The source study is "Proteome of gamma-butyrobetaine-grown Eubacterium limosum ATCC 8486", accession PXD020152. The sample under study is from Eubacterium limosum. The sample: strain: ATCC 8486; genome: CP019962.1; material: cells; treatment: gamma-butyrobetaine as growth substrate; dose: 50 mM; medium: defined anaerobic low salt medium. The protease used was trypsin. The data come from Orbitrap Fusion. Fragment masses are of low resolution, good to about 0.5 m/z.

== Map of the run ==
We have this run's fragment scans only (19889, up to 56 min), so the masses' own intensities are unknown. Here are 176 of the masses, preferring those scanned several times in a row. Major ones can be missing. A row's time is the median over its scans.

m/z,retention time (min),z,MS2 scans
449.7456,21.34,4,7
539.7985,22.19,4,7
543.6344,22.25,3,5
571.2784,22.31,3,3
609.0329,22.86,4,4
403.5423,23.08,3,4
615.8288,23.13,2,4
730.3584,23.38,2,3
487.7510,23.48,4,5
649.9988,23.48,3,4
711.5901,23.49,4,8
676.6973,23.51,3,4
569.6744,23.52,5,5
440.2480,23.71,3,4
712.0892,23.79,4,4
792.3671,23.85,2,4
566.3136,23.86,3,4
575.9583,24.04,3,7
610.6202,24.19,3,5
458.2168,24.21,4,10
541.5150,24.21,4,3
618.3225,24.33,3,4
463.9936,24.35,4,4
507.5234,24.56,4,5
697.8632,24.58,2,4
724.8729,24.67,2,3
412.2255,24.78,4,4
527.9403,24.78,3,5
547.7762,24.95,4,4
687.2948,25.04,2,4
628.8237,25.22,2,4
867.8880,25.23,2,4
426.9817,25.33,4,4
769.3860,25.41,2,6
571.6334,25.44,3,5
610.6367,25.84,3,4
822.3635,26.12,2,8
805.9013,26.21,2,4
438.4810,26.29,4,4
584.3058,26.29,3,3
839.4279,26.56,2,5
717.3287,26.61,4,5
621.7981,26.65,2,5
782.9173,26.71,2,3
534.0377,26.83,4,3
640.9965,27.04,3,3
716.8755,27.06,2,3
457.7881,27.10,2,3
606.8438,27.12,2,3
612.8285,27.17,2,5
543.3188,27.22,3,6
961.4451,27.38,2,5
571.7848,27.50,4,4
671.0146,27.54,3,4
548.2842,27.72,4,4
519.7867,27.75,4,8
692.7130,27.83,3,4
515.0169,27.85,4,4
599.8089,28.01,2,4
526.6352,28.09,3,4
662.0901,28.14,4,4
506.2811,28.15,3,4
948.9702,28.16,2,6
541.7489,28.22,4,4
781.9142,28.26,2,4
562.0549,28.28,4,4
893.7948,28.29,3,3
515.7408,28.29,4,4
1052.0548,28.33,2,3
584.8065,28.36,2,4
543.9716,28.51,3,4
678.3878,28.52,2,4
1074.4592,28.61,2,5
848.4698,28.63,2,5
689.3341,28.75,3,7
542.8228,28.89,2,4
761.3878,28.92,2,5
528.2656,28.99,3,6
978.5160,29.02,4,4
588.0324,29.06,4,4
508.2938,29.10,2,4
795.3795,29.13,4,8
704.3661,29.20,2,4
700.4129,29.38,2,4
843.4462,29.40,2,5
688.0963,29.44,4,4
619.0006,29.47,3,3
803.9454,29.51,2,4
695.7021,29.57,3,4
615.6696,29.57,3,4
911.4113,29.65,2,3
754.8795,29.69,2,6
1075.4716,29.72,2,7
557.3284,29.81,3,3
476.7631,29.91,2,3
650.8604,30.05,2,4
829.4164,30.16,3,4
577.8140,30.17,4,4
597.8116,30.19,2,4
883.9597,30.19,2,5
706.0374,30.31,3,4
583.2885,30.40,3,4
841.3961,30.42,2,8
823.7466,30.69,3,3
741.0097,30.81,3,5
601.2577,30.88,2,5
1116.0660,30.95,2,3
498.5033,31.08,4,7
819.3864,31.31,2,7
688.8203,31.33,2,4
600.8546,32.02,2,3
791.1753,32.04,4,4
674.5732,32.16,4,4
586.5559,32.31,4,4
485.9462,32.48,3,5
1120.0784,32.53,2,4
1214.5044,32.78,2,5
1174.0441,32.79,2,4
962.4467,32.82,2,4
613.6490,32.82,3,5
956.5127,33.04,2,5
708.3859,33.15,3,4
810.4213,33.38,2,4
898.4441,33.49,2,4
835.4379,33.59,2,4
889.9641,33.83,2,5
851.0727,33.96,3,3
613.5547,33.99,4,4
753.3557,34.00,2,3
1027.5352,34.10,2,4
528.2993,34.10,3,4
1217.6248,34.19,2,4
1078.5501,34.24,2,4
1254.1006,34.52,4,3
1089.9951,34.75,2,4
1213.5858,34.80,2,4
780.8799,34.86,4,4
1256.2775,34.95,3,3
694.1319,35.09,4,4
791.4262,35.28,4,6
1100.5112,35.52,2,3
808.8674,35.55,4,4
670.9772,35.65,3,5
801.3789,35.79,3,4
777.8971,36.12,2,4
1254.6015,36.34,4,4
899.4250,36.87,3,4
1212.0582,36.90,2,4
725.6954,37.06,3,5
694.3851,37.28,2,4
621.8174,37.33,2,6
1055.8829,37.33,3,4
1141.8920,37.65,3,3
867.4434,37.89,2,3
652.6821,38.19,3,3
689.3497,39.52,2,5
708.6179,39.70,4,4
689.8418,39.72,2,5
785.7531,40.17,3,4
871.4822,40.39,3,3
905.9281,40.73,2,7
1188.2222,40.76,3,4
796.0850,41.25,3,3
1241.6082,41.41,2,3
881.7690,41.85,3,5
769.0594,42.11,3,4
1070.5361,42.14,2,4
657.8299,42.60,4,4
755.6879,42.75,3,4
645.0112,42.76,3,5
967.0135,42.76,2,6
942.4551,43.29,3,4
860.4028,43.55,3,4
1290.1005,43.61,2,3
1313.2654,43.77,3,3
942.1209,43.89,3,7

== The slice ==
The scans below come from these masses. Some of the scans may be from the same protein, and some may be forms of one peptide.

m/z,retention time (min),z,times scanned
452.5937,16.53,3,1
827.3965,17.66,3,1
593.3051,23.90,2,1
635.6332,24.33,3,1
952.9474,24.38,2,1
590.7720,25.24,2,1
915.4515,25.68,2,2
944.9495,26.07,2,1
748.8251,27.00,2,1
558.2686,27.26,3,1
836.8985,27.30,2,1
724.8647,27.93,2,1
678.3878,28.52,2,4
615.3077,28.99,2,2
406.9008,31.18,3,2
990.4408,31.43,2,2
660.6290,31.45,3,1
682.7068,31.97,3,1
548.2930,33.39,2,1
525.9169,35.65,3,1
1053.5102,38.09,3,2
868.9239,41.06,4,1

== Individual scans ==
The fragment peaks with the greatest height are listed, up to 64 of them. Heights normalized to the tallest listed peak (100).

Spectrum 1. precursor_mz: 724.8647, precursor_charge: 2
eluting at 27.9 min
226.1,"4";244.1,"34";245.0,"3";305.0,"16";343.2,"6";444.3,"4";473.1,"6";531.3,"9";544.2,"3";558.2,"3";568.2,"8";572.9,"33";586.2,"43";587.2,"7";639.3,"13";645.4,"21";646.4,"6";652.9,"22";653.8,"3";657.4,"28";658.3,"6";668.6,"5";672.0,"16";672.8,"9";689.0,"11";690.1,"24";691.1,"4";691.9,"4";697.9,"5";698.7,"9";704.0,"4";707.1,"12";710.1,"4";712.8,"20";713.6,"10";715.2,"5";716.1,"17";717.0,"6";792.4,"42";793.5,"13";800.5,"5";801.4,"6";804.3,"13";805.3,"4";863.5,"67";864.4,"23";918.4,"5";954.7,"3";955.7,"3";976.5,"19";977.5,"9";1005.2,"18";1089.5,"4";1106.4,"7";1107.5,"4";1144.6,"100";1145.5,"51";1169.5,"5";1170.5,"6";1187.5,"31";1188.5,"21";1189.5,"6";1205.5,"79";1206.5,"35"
Putative peptide: SGC[Carbamidomethyl]PALAFNSTVPK (99%)
Fragment annotation: 244.1 y2, 343.2 y3, 444.3 y4, 531.3 y5, 645.4 y6, 792.4 y7, 863.5 y8, 976.5 y9, 1144.6 y11, 572.9 y11(2+), 652.9 y12(2+), 305.0 b3, 473.1 b5, 586.2 b6, 657.4 b7, 804.3 b8, 918.4 b9, 1106.4 b11, 1205.5 b12, 226.1 y2-H2O, 568.2 b6-H2O, 639.3 b7-H2O, 1089.5 b11-NH3, 1187.5 b12-H2O, 558.2 a6, 716.1 precursor-H2O(2+), 587.2 b6 M+1, 646.4 y6 M+1, 658.3 b7 M+1, 793.5 y7 M+1, 805.3 b8 M+1, 864.4 y8 M+1, 977.5 y9 M+1, 1107.5 b11 M+1, 1145.5 y11 M+1, 1206.5 b12 M+1

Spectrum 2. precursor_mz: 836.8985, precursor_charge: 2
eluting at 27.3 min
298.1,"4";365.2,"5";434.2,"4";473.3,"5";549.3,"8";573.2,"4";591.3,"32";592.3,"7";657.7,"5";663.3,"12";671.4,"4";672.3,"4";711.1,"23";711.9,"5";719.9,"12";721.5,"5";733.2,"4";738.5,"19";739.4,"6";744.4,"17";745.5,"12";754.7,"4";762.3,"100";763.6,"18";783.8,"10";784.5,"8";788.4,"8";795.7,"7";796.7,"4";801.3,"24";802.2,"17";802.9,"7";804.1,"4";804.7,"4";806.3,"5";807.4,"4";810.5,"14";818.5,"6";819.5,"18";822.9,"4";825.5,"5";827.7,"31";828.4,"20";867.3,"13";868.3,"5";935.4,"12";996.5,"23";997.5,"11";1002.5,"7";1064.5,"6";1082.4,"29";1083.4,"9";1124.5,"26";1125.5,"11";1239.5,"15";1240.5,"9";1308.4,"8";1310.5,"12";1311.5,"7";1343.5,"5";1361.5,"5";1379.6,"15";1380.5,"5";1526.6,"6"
Putative peptide: FSQADKEEFPEAFK (99%)
Fragment annotation: 365.2 y3, 591.3 y5, 738.5 y6, 867.3 y7, 996.5 y8, 1124.5 y9, 1239.5 y10, 1310.5 y11, 719.9 y12(2+), 434.2 b4, 549.3 b5, 806.3 b7, 935.4 b8, 1082.4 b9, 1308.4 b11, 1379.6 b12, 1526.6 b13, 573.2 y5-H2O, 788.4 b7-H2O, 1064.5 b9-H2O, 1361.5 b12-H2O, 827.7 precursor-H2O(2+), 592.3 y5 M+1, 739.4 y6 M+1, 868.3 y7 M+1, 997.5 y8 M+1, 1083.4 b9 M+1, 1125.5 y9 M+1, 1240.5 y10 M+1, 1311.5 y11 M+1, 1380.5 b12 M+1

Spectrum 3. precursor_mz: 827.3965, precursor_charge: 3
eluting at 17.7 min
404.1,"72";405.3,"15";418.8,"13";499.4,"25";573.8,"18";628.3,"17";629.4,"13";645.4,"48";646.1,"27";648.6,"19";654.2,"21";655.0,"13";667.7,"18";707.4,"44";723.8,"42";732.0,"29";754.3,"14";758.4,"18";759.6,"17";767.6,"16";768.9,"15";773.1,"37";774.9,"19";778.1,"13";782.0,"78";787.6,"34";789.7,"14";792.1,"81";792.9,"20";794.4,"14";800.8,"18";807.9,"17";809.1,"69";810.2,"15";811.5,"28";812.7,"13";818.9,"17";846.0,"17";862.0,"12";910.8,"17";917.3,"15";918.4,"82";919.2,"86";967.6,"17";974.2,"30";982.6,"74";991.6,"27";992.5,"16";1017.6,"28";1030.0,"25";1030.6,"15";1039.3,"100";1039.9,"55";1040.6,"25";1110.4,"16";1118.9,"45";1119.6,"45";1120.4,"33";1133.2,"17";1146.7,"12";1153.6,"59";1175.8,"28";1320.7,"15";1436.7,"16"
Putative peptide: KSGILEESC[Carbamidomethyl]LGC[Carbamidomethyl]EVC[Carbamidomethyl]LQIC[Carbamidomethyl]PK (99%)
Fragment annotation: 404.1 y3, 645.4 y5, 758.4 y6, 1017.6 y8, 1146.7 y9, 573.8 y9(2+), 654.2 y10(2+), 818.9 y13(2+), 991.6 y16(2+), 1133.2 y19(2+), 499.4 b5, 628.3 b6, 667.7 b12(2+), 782.0 b14(2+), 862.0 b15(2+), 982.6 b17(2+), 1039.3 b18(2+), 1118.9 b19(2+), 1030.0 b18-H2O(2+), 918.4 y7 or b16(2+)

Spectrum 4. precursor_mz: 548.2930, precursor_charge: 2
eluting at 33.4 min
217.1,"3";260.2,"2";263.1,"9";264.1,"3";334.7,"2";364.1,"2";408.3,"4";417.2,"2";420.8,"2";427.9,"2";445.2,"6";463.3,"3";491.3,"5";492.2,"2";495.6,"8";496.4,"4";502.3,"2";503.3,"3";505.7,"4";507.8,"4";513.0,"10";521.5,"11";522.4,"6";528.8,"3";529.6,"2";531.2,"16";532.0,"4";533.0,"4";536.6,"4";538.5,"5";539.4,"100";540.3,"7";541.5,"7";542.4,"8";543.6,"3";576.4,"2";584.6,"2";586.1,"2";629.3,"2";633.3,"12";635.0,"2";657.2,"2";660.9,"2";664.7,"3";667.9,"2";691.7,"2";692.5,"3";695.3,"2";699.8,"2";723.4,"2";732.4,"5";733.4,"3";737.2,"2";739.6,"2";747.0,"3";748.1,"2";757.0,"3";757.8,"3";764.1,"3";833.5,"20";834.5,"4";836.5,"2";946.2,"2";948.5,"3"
Putative peptide: FDTVMEILK (99%)
Fragment annotation: 260.2 y2, 502.3 y4, 633.3 y5, 732.4 y6, 833.5 y7, 948.5 y8, 263.1 b2, 364.1 b3, 463.3 b4, 723.4 b6, 836.5 b7, 445.2 b4-H2O, 576.4 b5-H2O, 539.4 precursor-H2O(2+), 733.4 y6 M+1, 834.5 y7 M+1

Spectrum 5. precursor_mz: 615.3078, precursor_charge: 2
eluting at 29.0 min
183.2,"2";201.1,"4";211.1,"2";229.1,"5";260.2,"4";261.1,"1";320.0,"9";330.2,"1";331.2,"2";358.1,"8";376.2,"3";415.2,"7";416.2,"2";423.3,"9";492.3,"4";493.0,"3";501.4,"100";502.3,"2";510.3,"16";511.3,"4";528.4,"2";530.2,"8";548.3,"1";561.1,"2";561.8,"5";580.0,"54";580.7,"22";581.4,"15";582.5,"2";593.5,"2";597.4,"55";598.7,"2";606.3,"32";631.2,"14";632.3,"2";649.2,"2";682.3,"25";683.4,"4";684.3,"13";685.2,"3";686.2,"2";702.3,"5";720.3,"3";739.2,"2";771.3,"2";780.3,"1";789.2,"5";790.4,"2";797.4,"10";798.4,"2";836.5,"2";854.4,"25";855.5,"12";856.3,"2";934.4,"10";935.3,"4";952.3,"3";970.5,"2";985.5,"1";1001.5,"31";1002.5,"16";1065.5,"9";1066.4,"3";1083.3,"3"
Putative peptide: EVFGDTASYLK (99%)
Fragment annotation: 260.2 y2, 423.3 y3, 510.3 y4, 581.4 y5, 682.3 y6, 797.4 y7, 854.4 y8, 1001.5 y9, 501.4 y9(2+), 229.1 b2, 376.2 b3, 720.3 b7, 1083.3 b10, 211.1 b2-H2O, 358.1 b3-H2O, 415.2 b4-H2O, 530.2 b5-H2O, 631.2 b6-H2O, 702.3 b7-H2O, 789.2 b8-H2O, 1065.5 b10-H2O, 201.1 a2, 606.3 precursor-H2O(2+), 416.2 b4-H2O M+1, 511.3 y4 M+1, 582.5 y5 M+1, 632.3 b6-H2O M+1, 683.4 y6 M+1, 790.4 b8-H2O M+1, 798.4 y7 M+1, 855.5 y8 M+1, 1002.5 y9 M+1, 1066.4 b10-H2O M+1

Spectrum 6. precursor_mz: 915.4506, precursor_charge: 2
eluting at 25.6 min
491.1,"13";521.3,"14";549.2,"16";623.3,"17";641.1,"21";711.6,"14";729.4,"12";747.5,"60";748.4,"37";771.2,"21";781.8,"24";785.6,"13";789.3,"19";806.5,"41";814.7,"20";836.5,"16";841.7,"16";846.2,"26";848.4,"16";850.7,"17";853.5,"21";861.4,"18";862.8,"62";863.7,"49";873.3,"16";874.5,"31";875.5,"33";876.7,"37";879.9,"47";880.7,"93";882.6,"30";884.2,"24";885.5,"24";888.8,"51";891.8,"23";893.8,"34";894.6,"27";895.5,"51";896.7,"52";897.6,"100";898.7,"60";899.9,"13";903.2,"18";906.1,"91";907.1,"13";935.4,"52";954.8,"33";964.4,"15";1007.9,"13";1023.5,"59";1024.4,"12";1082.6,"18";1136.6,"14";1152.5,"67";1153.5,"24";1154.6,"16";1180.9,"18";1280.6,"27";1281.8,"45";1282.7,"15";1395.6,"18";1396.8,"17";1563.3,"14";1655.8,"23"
Putative peptide: FSQADKEEFPEAFKR picked at isotope +1 (99%)
Fragment annotation: 521.3 y4, 747.5 y6, 1023.5 y8, 1152.5 y9, 1280.6 y10, 641.1 y10(2+), 1395.6 y11, 841.7 y14(2+), 549.2 b5, 806.5 b7, 935.4 b8, 1082.6 b9, 729.4 y6-H2O, 906.1 precursor-H2O(2+), 748.4 y6 M+1, 1024.4 y8 M+1, 1153.5 y9 M+1

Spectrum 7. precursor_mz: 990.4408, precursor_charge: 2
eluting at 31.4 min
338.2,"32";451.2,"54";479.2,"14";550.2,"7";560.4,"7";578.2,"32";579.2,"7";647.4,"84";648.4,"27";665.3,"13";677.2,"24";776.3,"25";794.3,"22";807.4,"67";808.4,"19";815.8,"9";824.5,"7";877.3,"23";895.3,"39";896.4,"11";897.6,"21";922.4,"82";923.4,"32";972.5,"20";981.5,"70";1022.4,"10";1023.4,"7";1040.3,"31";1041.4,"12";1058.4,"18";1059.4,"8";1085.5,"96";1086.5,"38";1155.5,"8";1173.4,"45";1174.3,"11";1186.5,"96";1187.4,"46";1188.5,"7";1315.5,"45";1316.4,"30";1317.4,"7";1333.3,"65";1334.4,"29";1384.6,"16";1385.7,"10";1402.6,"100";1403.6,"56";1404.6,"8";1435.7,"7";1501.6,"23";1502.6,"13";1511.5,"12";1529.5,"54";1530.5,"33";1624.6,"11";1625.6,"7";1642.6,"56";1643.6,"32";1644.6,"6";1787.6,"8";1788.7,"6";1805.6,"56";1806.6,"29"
Putative peptide: DAYEVSETYDC[Carbamidomethyl]PVLYR (99%)
Fragment annotation: 338.2 y2, 451.2 y3, 647.4 y5, 807.4 y6, 922.4 y7, 1085.5 y8, 1186.5 y9, 1315.5 y10, 1402.6 y11, 1501.6 y12, 815.8 y13(2+), 897.6 y14(2+), 479.2 b4, 578.2 b5, 665.3 b6, 794.3 b7, 895.3 b8, 1058.4 b9, 1173.4 b10, 1333.3 b11, 1529.5 b13, 1642.6 b14, 1805.6 b15, 1384.6 y11-H2O, 560.4 b5-H2O, 776.3 b7-H2O, 877.3 b8-H2O, 1155.5 b10-H2O, 1511.5 b13-H2O, 1624.6 b14-H2O, 1787.6 b15-H2O, 981.5 precursor-H2O(2+), 579.2 b5 M+1, 648.4 y5 M+1, 808.4 y6 M+1, 896.4 b8 M+1, 923.4 y7 M+1, 1059.4 b9 M+1, 1086.5 y8 M+1, 1174.3 b10 M+1, 1187.4 y9 M+1, 1316.4 y10 M+1, 1334.4 b11 M+1, 1385.7 y11-H2O M+1, 1403.6 y11 M+1, 1502.6 y12 M+1, 1530.5 b13 M+1, 1643.6 b14 M+1, 1788.7 b15-H2O M+1, 1806.6 b15 M+1

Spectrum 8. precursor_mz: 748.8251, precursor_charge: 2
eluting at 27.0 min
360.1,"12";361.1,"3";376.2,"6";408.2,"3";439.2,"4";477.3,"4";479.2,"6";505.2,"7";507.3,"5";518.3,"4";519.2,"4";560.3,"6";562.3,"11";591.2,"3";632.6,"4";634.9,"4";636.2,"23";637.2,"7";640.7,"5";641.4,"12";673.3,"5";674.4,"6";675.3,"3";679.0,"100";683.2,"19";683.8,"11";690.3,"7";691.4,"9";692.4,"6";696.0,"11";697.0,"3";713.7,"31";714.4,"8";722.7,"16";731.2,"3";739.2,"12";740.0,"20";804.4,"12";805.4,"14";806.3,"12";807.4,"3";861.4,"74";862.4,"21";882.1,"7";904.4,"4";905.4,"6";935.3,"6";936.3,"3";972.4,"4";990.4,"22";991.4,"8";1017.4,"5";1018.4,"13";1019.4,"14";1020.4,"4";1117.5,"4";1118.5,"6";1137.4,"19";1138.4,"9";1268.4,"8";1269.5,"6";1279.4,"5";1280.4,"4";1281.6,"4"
Putative peptide: MPMFEPSDSQEAK (99%)
Fragment annotation: 562.3 y5, 861.4 y8, 990.4 y9, 1137.4 y10, 1268.4 y11, 634.9 y11(2+), 683.2 y12(2+), 360.1 b3, 507.3 b4, 636.2 b5, 935.3 b8, 1279.4 b11, 972.4 y9-H2O, 479.2 a4, 740.0 precursor-H2O(2+), 361.1 b3 M+1, 637.2 b5 M+1, 862.4 y8 M+1, 936.3 b8 M+1, 991.4 y9 M+1, 1138.4 y10 M+1, 1269.5 y11 M+1, 1280.4 b11 M+1

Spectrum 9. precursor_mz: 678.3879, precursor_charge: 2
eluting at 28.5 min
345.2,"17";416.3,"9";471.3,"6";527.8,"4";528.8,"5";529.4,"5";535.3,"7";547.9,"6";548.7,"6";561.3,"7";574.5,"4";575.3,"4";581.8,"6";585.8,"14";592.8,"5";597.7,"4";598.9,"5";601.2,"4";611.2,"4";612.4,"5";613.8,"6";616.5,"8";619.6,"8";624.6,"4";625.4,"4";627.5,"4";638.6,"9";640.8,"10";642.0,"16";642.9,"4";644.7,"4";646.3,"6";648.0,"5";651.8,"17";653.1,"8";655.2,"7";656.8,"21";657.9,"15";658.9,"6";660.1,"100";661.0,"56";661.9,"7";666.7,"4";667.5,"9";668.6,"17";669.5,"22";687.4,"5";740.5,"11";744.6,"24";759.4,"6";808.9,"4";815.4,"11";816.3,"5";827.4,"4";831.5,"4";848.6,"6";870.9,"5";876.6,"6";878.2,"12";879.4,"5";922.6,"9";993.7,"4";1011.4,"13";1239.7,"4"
Putative peptide: VAVEAAAGASIAGIR (99%)
Fragment annotation: 345.2 y3, 416.3 y4, 529.4 y5, 616.5 y6, 687.4 y7, 744.6 y8, 815.4 y9, 612.4 b7, 740.5 b9, 827.4 b10, 1011.4 b12, 1239.7 y14-NH3, 922.6 b11-H2O, 993.7 b12-H2O, 816.3 y9 M+1

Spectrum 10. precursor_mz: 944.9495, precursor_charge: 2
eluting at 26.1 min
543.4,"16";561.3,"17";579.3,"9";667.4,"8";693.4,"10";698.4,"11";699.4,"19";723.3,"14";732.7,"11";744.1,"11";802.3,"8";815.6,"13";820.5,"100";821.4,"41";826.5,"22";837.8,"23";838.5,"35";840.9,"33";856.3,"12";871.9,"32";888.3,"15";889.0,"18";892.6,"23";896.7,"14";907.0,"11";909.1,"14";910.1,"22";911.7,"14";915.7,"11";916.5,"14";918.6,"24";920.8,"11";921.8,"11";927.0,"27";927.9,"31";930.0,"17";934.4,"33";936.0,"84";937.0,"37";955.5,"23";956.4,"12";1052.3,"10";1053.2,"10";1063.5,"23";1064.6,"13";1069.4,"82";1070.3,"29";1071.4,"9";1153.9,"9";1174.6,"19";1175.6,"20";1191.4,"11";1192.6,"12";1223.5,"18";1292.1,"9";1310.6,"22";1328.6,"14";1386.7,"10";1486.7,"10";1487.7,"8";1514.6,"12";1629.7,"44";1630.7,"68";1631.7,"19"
Putative peptide: ITGMTGHQENPGSGFDLK (99%)
Fragment annotation: 579.3 y5, 723.3 y7, 820.5 y8, 934.4 y9, 1063.5 y10, 1191.4 y11, 1328.6 y12, 693.4 y13(2+), 1486.7 y14, 744.1 y14(2+), 837.8 y16(2+), 561.3 b6, 698.4 b7, 826.5 b8, 955.5 b9, 1069.4 b10, 1223.5 b12, 1310.6 b13, 1514.6 b15, 1629.7 b16, 871.9 b17(2+), 1174.6 y11-NH3, 936.0 precursor-H2O(2+), 821.4 y8 M+1, 956.4 b9 M+1, 1064.6 y10 M+1, 1070.3 b10 M+1, 1487.7 y14 M+1

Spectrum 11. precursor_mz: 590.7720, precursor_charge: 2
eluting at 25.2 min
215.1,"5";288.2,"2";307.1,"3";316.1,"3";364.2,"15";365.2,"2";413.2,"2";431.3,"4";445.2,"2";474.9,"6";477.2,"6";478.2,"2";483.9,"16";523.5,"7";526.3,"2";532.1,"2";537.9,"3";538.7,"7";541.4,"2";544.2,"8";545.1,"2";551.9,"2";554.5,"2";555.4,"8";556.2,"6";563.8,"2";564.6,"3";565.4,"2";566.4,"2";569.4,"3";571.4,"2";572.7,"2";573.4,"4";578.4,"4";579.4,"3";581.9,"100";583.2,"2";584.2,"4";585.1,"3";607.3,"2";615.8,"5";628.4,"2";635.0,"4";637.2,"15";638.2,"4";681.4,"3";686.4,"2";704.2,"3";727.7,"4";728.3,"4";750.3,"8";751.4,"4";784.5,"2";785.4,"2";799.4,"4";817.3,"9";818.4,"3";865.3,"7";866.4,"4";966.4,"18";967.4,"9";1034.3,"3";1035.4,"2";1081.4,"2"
Putative peptide: VDTDLC[Carbamidomethyl]IGC[Carbamidomethyl]K (99%)
Fragment annotation: 307.1 y2, 364.2 y3, 477.2 y4, 637.2 y5, 750.3 y6, 865.3 y7, 966.4 y8, 483.9 y8(2+), 1081.4 y9, 215.1 b2, 316.1 b3, 544.2 b5, 704.2 b6, 817.3 b7, 1034.3 b9, 413.2 b4-H2O, 526.3 b5-H2O, 799.4 b7-H2O, 581.9 precursor-H2O(2+), 365.2 y3 M+1, 478.2 y4 M+1, 545.1 b5 M+1, 638.2 y5 M+1, 751.4 y6 M+1, 818.4 b7 M+1, 866.4 y7 M+1, 967.4 y8 M+1, 1035.4 b9 M+1

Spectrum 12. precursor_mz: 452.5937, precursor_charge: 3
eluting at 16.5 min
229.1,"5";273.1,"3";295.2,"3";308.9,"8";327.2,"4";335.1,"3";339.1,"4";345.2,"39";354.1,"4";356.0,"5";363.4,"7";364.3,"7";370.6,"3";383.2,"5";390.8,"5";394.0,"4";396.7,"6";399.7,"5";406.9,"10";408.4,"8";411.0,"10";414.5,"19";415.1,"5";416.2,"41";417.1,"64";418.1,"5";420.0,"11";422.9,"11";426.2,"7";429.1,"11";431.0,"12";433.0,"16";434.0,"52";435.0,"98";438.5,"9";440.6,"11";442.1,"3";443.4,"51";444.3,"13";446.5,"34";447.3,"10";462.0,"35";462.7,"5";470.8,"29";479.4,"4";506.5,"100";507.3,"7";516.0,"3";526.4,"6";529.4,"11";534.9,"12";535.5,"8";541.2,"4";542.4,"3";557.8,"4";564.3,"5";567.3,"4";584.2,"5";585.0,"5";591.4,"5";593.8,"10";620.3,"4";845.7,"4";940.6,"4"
Same neutral mass as scan 9, in a different charge state, but 12 min earlier. The peaks in common include scan 9's y3, y4 and y5.
Putative peptide: VAVEAAAGASIAGIR (99%)
Fragment annotation: 345.2 y3, 416.2 y4, 529.4 y5, 308.9 y6(2+), 408.4 y9(2+), 443.4 y10(2+), 479.4 y11(2+), 593.8 y13(2+), 541.2 b6, 414.5 b10(2+), 506.5 b12(2+), 591.4 b14(2+), 462.0 b11-H2O(2+), 534.9 b13(2+) or y12-H2O(2+), 446.5 precursor-H2O(3+)

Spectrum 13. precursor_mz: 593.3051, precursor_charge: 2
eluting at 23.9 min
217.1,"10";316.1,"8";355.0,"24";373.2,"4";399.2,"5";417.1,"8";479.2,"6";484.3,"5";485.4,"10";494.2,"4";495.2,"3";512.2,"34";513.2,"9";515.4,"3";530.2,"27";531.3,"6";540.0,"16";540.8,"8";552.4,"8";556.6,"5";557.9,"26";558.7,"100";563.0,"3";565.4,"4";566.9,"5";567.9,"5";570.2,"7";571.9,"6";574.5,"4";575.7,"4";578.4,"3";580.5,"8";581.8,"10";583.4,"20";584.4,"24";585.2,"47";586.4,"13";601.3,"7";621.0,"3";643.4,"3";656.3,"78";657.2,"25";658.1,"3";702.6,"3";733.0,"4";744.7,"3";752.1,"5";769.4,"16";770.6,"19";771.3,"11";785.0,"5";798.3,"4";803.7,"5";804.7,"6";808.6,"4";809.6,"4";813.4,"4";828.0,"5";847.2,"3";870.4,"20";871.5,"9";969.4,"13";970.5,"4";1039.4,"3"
Putative peptide: SEVTIAPDPEK (50%) / SEVTLAPDPEK (50%)
I/L variants: identical fragment masses.
Fragment annotation (top candidate): 373.2 y3, 585.2 y5, 656.3 y6, 769.4 y7, 870.4 y8, 969.4 y9, 485.4 y9(2+), 217.1 b2, 316.1 b3, 417.1 b4, 530.2 b5, 601.3 b6, 813.4 b8, 1039.4 b10, 399.2 b4-H2O, 512.2 b5-H2O, 584.4 precursor-H2O(2+), 513.2 b5-H2O M+1, 531.3 b5 M+1, 586.4 y5 M+1, 657.2 y6 M+1, 871.5 y8 M+1, 970.5 y9 M+1

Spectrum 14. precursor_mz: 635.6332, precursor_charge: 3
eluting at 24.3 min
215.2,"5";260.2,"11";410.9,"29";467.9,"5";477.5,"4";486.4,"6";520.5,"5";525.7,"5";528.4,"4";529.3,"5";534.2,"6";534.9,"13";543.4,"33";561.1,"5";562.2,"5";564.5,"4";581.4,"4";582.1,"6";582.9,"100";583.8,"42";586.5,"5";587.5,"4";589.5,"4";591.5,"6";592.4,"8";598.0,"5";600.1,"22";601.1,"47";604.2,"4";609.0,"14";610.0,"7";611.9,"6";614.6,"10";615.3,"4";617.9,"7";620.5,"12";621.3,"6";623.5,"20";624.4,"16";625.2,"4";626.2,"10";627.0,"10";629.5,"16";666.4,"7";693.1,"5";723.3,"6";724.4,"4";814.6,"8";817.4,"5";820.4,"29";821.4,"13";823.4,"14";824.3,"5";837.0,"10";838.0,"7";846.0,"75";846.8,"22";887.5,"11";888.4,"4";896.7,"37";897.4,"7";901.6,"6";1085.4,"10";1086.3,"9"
Relative to scan 10, this peptide measures about 15.99 Da heavier. Recurring here: that scan's y7 and y8. Moved by the same mass, divided by the ion's charge: that scan's b10 to 1085.4, y16(2+) to 846.0.
Putative peptide: ITGM[Oxidation]TGHQENPGSGFDLK (99%)
Fragment annotation: 260.2 y2, 666.4 y6, 723.3 y7, 820.4 y8, 410.9 y8(2+), 467.9 y9(2+), 817.4 y15(2+), 846.0 y16(2+), 896.7 y17(2+), 215.2 b2, 486.4 b9(2+), 1085.4 b10, 543.4 b10(2+), 620.5 b12(2+), 823.4 b16(2+), 837.0 y16-H2O(2+), 887.5 y17-H2O(2+), 582.9 b11-H2O(2+), 724.4 y7 M+1, 821.4 y8 M+1, 1086.3 b10 M+1

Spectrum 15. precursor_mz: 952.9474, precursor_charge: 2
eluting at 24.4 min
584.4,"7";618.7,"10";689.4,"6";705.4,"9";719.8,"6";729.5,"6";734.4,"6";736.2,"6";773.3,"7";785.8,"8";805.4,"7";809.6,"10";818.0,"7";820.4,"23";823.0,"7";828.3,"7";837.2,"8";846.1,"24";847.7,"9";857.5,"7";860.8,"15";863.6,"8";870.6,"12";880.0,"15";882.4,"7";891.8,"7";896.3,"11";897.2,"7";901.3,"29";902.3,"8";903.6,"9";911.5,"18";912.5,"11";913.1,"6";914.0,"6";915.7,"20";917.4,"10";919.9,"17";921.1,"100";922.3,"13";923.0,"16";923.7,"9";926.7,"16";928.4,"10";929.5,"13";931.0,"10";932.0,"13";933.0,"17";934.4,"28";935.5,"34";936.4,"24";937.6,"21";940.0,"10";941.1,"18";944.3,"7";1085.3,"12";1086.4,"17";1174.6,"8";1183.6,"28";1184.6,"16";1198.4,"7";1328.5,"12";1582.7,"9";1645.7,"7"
The same neutral mass as scan 14, in a different charge state and at about the same time. Shared peaks include that scan's b10, y8, y16(2+) and y17(2+).
Putative peptide: ITGM[Oxidation]TGHQENPGSGFDLK (90%)
Fragment annotation: 820.4 y8, 934.4 y9, 1328.5 y12, 846.1 y16(2+), 896.3 y17(2+), 1085.3 b10, 1645.7 b16, 880.0 b17(2+), 705.4 y7-H2O, 917.4 y9-NH3, 1174.6 y11-NH3

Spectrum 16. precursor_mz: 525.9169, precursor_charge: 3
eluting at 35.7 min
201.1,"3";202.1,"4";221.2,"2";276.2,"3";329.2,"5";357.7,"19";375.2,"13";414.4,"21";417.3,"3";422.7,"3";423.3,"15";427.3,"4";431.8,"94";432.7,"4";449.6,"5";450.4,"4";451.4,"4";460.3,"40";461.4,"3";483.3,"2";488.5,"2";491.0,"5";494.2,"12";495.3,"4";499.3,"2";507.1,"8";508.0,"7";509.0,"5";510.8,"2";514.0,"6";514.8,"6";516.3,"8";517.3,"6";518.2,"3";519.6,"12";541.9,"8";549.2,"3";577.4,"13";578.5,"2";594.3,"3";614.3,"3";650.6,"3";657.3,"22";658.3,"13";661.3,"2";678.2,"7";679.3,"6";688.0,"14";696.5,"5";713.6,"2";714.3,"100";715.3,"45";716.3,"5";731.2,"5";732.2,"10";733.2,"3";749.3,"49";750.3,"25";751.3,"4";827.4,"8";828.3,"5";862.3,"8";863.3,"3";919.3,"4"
Putative peptide: SNFAEEALGYAFEK (99%)
Fragment annotation: 276.2 y2, 494.2 y4, 657.3 y5, 714.3 y6, 357.7 y6(2+), 827.4 y7, 414.4 y7(2+), 614.3 y11(2+), 688.0 y12(2+), 202.1 b2, 549.2 b5, 678.2 b6, 749.3 b7, 375.2 b7(2+), 862.3 b8, 431.8 b8(2+), 919.3 b9, 460.3 b9(2+), 577.4 b11(2+), 731.2 b7-H2O, 732.2 b7-NH3, 495.3 y4 M+1, 658.3 y5 M+1, 733.2 b7-NH3 M+1, 750.3 b7 M+1, 828.3 y7 M+1, 863.3 b8 M+1

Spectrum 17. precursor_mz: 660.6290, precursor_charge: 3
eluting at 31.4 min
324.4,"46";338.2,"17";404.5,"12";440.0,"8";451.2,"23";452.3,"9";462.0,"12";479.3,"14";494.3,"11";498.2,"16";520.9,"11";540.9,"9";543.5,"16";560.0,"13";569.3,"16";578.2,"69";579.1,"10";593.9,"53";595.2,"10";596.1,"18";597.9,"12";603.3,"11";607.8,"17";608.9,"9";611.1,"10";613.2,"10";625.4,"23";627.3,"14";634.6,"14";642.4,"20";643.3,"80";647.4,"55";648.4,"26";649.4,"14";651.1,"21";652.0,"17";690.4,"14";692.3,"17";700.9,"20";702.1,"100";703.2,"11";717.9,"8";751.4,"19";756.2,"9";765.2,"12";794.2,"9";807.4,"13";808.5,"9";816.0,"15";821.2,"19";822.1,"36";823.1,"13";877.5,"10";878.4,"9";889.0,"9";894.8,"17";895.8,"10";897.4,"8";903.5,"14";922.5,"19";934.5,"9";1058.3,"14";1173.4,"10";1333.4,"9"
Same neutral mass as scan 7, in a different charge state and at about the same time. Shared peaks include scan 7's b11, y2, y3, y5, y6, y7, y13(2+) and y14(2+).
Putative peptide: DAYEVSETYDC[Carbamidomethyl]PVLYR (99%)
Fragment annotation: 338.2 y2, 451.2 y3, 647.4 y5, 324.4 y5(2+), 807.4 y6, 922.5 y7, 543.5 y8(2+), 593.9 y9(2+), 702.1 y11(2+), 751.4 y12(2+), 816.0 y13(2+), 897.4 y14(2+), 479.3 b4, 794.2 b7, 1058.3 b9, 1173.4 b10, 1333.4 b11, 765.2 b13(2+), 822.1 b14(2+), 903.5 b15(2+), 520.9 b9-H2O(2+), 578.2 b5 or b10-H2O(2+), 452.3 y3 M+1, 648.4 y5 M+1, 808.5 y6 M+1

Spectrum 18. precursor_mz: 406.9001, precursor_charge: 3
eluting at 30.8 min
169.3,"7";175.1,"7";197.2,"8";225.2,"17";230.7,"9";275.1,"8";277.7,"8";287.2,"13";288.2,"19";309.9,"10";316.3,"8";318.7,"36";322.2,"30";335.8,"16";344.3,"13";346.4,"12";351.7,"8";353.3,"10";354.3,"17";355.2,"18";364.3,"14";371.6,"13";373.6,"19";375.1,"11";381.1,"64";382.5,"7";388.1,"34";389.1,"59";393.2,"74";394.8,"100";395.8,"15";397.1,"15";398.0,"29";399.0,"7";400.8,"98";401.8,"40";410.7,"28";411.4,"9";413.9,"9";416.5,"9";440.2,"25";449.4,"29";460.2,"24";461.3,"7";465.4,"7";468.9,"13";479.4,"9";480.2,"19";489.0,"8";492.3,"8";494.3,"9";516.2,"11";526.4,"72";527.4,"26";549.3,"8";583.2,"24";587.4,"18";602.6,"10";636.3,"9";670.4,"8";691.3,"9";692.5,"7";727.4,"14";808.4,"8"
Putative peptide: EIGVIASGVAFR (99%)
Fragment annotation: 175.1 y1, 322.2 y2, 393.2 y3, 197.2 y3(2+), 492.3 y4, 549.3 y5, 275.1 y5(2+), 636.3 y6, 318.7 y6(2+), 354.3 y7(2+), 410.7 y8(2+), 460.2 y9(2+), 489.0 y10(2+), 583.2 b6, 670.4 b7, 335.8 b7(2+), 727.4 b8, 364.3 b8(2+), 413.9 b9(2+), 449.4 b10(2+), 225.2 b2-H2O, 381.1 b4-H2O, 494.3 b5-H2O, 808.4 b9-H2O, 400.8 precursor-H2O(3+)

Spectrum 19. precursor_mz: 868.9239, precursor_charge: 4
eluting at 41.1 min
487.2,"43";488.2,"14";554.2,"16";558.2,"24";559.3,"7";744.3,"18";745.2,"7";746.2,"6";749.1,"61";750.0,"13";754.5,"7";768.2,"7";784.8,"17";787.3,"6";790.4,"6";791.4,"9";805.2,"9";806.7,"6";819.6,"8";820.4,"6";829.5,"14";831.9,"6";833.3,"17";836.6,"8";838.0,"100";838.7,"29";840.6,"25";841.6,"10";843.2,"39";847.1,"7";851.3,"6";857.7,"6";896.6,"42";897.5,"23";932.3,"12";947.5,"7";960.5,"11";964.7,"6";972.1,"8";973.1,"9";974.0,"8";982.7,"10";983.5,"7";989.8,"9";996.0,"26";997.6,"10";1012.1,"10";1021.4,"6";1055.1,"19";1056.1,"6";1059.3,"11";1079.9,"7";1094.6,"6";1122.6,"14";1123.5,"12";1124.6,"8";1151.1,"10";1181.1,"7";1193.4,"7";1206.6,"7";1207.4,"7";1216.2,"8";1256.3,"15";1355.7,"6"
Putative peptide: FATAYPGTPSTEILENVATYDGIVSEWAPNEK picked at isotope +2 (90%)
Fragment annotation: 487.2 y4, 558.2 y5, 744.3 y6, 960.5 y8, 840.6 y15(2+), 554.2 b5, 1094.6 b11, 847.1 b16(2+), 896.6 b17(2+), 932.3 b18(2+), 982.7 b19(2+), 1206.6 b23(2+), 1256.3 b24(2+), 791.4 b8-H2O, 838.0 b16-H2O(2+), 1055.1 b20-H2O(2+), 488.2 y4 M+1, 559.3 y5 M+1, 745.2 y6 M+1

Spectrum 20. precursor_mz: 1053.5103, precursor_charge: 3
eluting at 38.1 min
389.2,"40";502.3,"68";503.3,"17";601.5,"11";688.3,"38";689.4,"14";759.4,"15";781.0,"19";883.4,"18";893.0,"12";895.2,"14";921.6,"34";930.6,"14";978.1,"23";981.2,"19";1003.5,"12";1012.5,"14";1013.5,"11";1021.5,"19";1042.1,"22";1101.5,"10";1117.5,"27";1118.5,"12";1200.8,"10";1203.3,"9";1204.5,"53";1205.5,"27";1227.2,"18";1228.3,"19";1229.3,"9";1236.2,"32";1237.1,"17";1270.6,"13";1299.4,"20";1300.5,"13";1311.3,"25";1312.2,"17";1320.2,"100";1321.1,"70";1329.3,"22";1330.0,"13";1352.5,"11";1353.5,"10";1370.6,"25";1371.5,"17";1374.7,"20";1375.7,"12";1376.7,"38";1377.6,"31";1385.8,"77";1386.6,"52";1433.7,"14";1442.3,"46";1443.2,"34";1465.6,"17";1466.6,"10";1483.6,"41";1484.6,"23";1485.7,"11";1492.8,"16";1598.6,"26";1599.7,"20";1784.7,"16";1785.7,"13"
Putative peptide: TVDPNNLEETDAALDWGLSNDEASVIITR (99%)
Fragment annotation: 389.2 y3, 502.3 y4, 601.5 y5, 688.3 y6, 759.4 y7, 1003.5 y9, 1117.5 y10, 1204.5 y11, 1374.7 y13, 781.0 y14(2+), 895.2 y16(2+), 930.6 y17(2+), 1203.3 y22(2+), 883.4 b8, 1299.4 b12, 1370.6 b13, 1483.6 b14, 1598.6 b15, 1784.7 b16, 893.0 b16(2+), 921.6 b17(2+), 978.1 b18(2+), 1021.5 b19(2+), 1200.8 b22(2+), 1236.2 b23(2+), 1329.3 b25(2+), 1385.8 b26(2+), 1442.3 b27(2+), 1492.8 b28(2+), 1352.5 b13-H2O, 1465.6 b14-H2O, 1227.2 b23-H2O(2+), 1270.6 b24-H2O(2+), 1320.2 b25-H2O(2+), 1376.7 b26-H2O(2+), 1012.5 b19-H2O(2+) or b9, 503.3 y4 M+1, 689.4 y6 M+1, 1118.5 y10 M+1, 1205.5 y11 M+1, 1300.5 b12 M+1, 1371.5 b13 M+1, 1375.7 y13 M+1, 1466.6 b14-H2O M+1, 1484.6 b14 M+1, 1599.7 b15 M+1, 1785.7 b16 M+1

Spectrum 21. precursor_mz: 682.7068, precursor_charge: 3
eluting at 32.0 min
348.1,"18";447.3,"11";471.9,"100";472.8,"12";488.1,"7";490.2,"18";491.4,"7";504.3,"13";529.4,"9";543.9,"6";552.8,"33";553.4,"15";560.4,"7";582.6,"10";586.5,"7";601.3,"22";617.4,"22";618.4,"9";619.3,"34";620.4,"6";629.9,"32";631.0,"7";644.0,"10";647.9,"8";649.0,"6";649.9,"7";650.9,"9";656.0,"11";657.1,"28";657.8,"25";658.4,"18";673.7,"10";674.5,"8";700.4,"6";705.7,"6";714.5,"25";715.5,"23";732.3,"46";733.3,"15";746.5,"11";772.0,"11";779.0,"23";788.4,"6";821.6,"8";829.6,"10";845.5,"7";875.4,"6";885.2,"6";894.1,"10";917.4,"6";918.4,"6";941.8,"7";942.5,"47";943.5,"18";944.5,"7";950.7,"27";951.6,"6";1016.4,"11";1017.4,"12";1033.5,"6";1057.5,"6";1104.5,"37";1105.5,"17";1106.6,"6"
Putative peptide: KIYVLEENDPILETEIK (99%)
Fragment annotation: 490.2 y4, 619.3 y5, 732.3 y6, 845.5 y7, 942.5 y8, 471.9 y8(2+), 1057.5 y9, 529.4 y9(2+), 586.5 y10(2+), 650.9 y11(2+), 772.0 y13(2+), 821.6 y14(2+), 504.3 b4, 617.4 b5, 746.5 b6, 875.4 b7, 1104.5 b9, 552.8 b9(2+), 657.8 b11(2+), 714.5 b12(2+), 779.0 b13(2+), 829.6 b14(2+), 543.9 b9-H2O(2+), 601.3 b10(2+) or y5-H2O, 894.1 b15(2+) or y15-H2O(2+), 950.7 b16(2+) or y16-H2O(2+), 491.4 y4 M+1, 618.4 b5 M+1, 620.4 y5 M+1, 733.3 y6 M+1, 943.5 y8 M+1, 1105.5 b9 M+1

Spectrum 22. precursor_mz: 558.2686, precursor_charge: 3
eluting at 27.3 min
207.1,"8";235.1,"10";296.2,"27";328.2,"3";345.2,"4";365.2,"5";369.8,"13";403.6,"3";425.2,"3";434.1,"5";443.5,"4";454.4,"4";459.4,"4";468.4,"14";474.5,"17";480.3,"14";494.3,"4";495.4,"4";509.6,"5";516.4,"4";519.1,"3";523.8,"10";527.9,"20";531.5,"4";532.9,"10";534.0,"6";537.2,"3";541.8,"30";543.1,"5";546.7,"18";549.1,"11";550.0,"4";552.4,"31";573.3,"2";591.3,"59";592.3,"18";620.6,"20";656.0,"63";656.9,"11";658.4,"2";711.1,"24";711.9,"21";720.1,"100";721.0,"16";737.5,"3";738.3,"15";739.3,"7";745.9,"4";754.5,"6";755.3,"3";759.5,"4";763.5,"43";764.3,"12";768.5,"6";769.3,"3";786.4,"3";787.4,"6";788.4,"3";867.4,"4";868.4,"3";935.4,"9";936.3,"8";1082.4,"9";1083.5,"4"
The same neutral mass as scan 2, in a different charge state and at about the same time. Recurring here: that scan's b5, b8, b9, y3, y5, y6, y7 and y12(2+).
Putative peptide: FSQADKEEFPEAFK (99%)
Fragment annotation: 365.2 y3, 494.3 y4, 591.3 y5, 296.2 y5(2+), 738.3 y6, 867.4 y7, 620.6 y10(2+), 656.0 y11(2+), 720.1 y12(2+), 480.3 y12(3+), 763.5 y13(2+), 235.1 b2, 549.1 b5, 403.6 b7(2+), 935.4 b8, 468.4 b8(2+), 1082.4 b9, 541.8 b9(2+), 573.3 y5-H2O, 345.2 b3-H2O, 532.9 b9-H2O(2+), 207.1 a2, 369.8 y6(2+) or y9-H2O(3+), 552.4 precursor-H2O(3+), 550.0 b5 M+1, 592.3 y5 M+1, 739.3 y6 M+1, 868.4 y7 M+1, 1083.5 b9 M+1

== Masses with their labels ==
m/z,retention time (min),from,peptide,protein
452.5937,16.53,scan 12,VAVEAAAGASIAGIR,Indolepyruvate oxidoreductase subunit IorA (A0AAC9W4A9)
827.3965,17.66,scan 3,KSGILEESC[Carbamidomethyl]LGC[Carbamidomethyl]EVC[Carbamidomethyl]LQIC[Carbamidomethyl]PK,Indolepyruvate oxidoreductase subunit IorA (A0AAC9W4A9)
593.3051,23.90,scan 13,SEVTIAPDPEK (I or L uncertain),Indolepyruvate oxidoreductase subunit IorA (A0AAC9W4A9)
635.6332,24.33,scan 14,ITGM[Oxidation]TGHQENPGSGFDLK,Indolepyruvate oxidoreductase subunit IorA (A0AAC9W4A9)
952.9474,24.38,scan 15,ITGM[Oxidation]TGHQENPGSGFDLK,Indolepyruvate oxidoreductase subunit IorA (A0AAC9W4A9)
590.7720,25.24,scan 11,VDTDLC[Carbamidomethyl]IGC[Carbamidomethyl]K,Indolepyruvate oxidoreductase subunit IorA (A0AAC9W4A9)
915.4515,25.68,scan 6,FSQADKEEFPEAFKR picked at isotope +1,Indolepyruvate oxidoreductase subunit IorA (A0AAC9W4A9)
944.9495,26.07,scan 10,ITGMTGHQENPGSGFDLK,Indolepyruvate oxidoreductase subunit IorA (A0AAC9W4A9)
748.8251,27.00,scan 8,MPMFEPSDSQEAK,Indolepyruvate oxidoreductase subunit IorA (A0AAC9W4A9)
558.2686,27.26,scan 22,FSQADKEEFPEAFK,Indolepyruvate oxidoreductase subunit IorA (A0AAC9W4A9)
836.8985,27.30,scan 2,FSQADKEEFPEAFK,Indolepyruvate oxidoreductase subunit IorA (A0AAC9W4A9)
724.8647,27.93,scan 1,SGC[Carbamidomethyl]PALAFNSTVPK,Indolepyruvate oxidoreductase subunit IorA (A0AAC9W4A9)
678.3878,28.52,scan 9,VAVEAAAGASIAGIR,Indolepyruvate oxidoreductase subunit IorA (A0AAC9W4A9)
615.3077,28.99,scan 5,EVFGDTASYLK,Indolepyruvate oxidoreductase subunit IorA (A0AAC9W4A9)
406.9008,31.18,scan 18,EIGVIASGVAFR,Indolepyruvate oxidoreductase subunit IorA (A0AAC9W4A9)
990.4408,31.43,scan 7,DAYEVSETYDC[Carbamidomethyl]PVLYR,Indolepyruvate oxidoreductase subunit IorA (A0AAC9W4A9)
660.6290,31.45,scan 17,DAYEVSETYDC[Carbamidomethyl]PVLYR,Indolepyruvate oxidoreductase subunit IorA (A0AAC9W4A9)
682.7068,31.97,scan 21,KIYVLEENDPILETEIK,Indolepyruvate oxidoreductase subunit IorA (A0AAC9W4A9)
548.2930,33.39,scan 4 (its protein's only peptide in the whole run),FDTVMEILK,FtsQ-type POTRA domain-containing protein (A0ABT5UPM6) (rests on one peptide)
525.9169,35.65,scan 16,SNFAEEALGYAFEK,Putative nitroreductase TM1586 domain-containing protein (A0AAC9QTR5)
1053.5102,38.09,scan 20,TVDPNNLEETDAALDWGLSNDEASVIITR,Indolepyruvate oxidoreductase subunit IorA (A0AAC9W4A9)
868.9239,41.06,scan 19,FATAYPGTPSTEILENVATYDGIVSEWAPNEK picked at isotope +2,Indolepyruvate oxidoreductase subunit IorA (A0AAC9W4A9)

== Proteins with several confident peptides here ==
- Scans 1, 2, 3, 5, 6, 7, 8, 9, 10, 11, 12, 13, 14, 15, 17, 18, 19, 20, 21 and 22: 15 peptides of Indolepyruvate oxidoreductase subunit IorA (B2M23_17045, A0AAC9W4A9). These scans cover residues 22-68, 125-137, 142-157, 228-239, 243-253, 274-290, 321-331, 443-460, 483-511, 519-533, 537-546 and 551-585 of its 594 residues.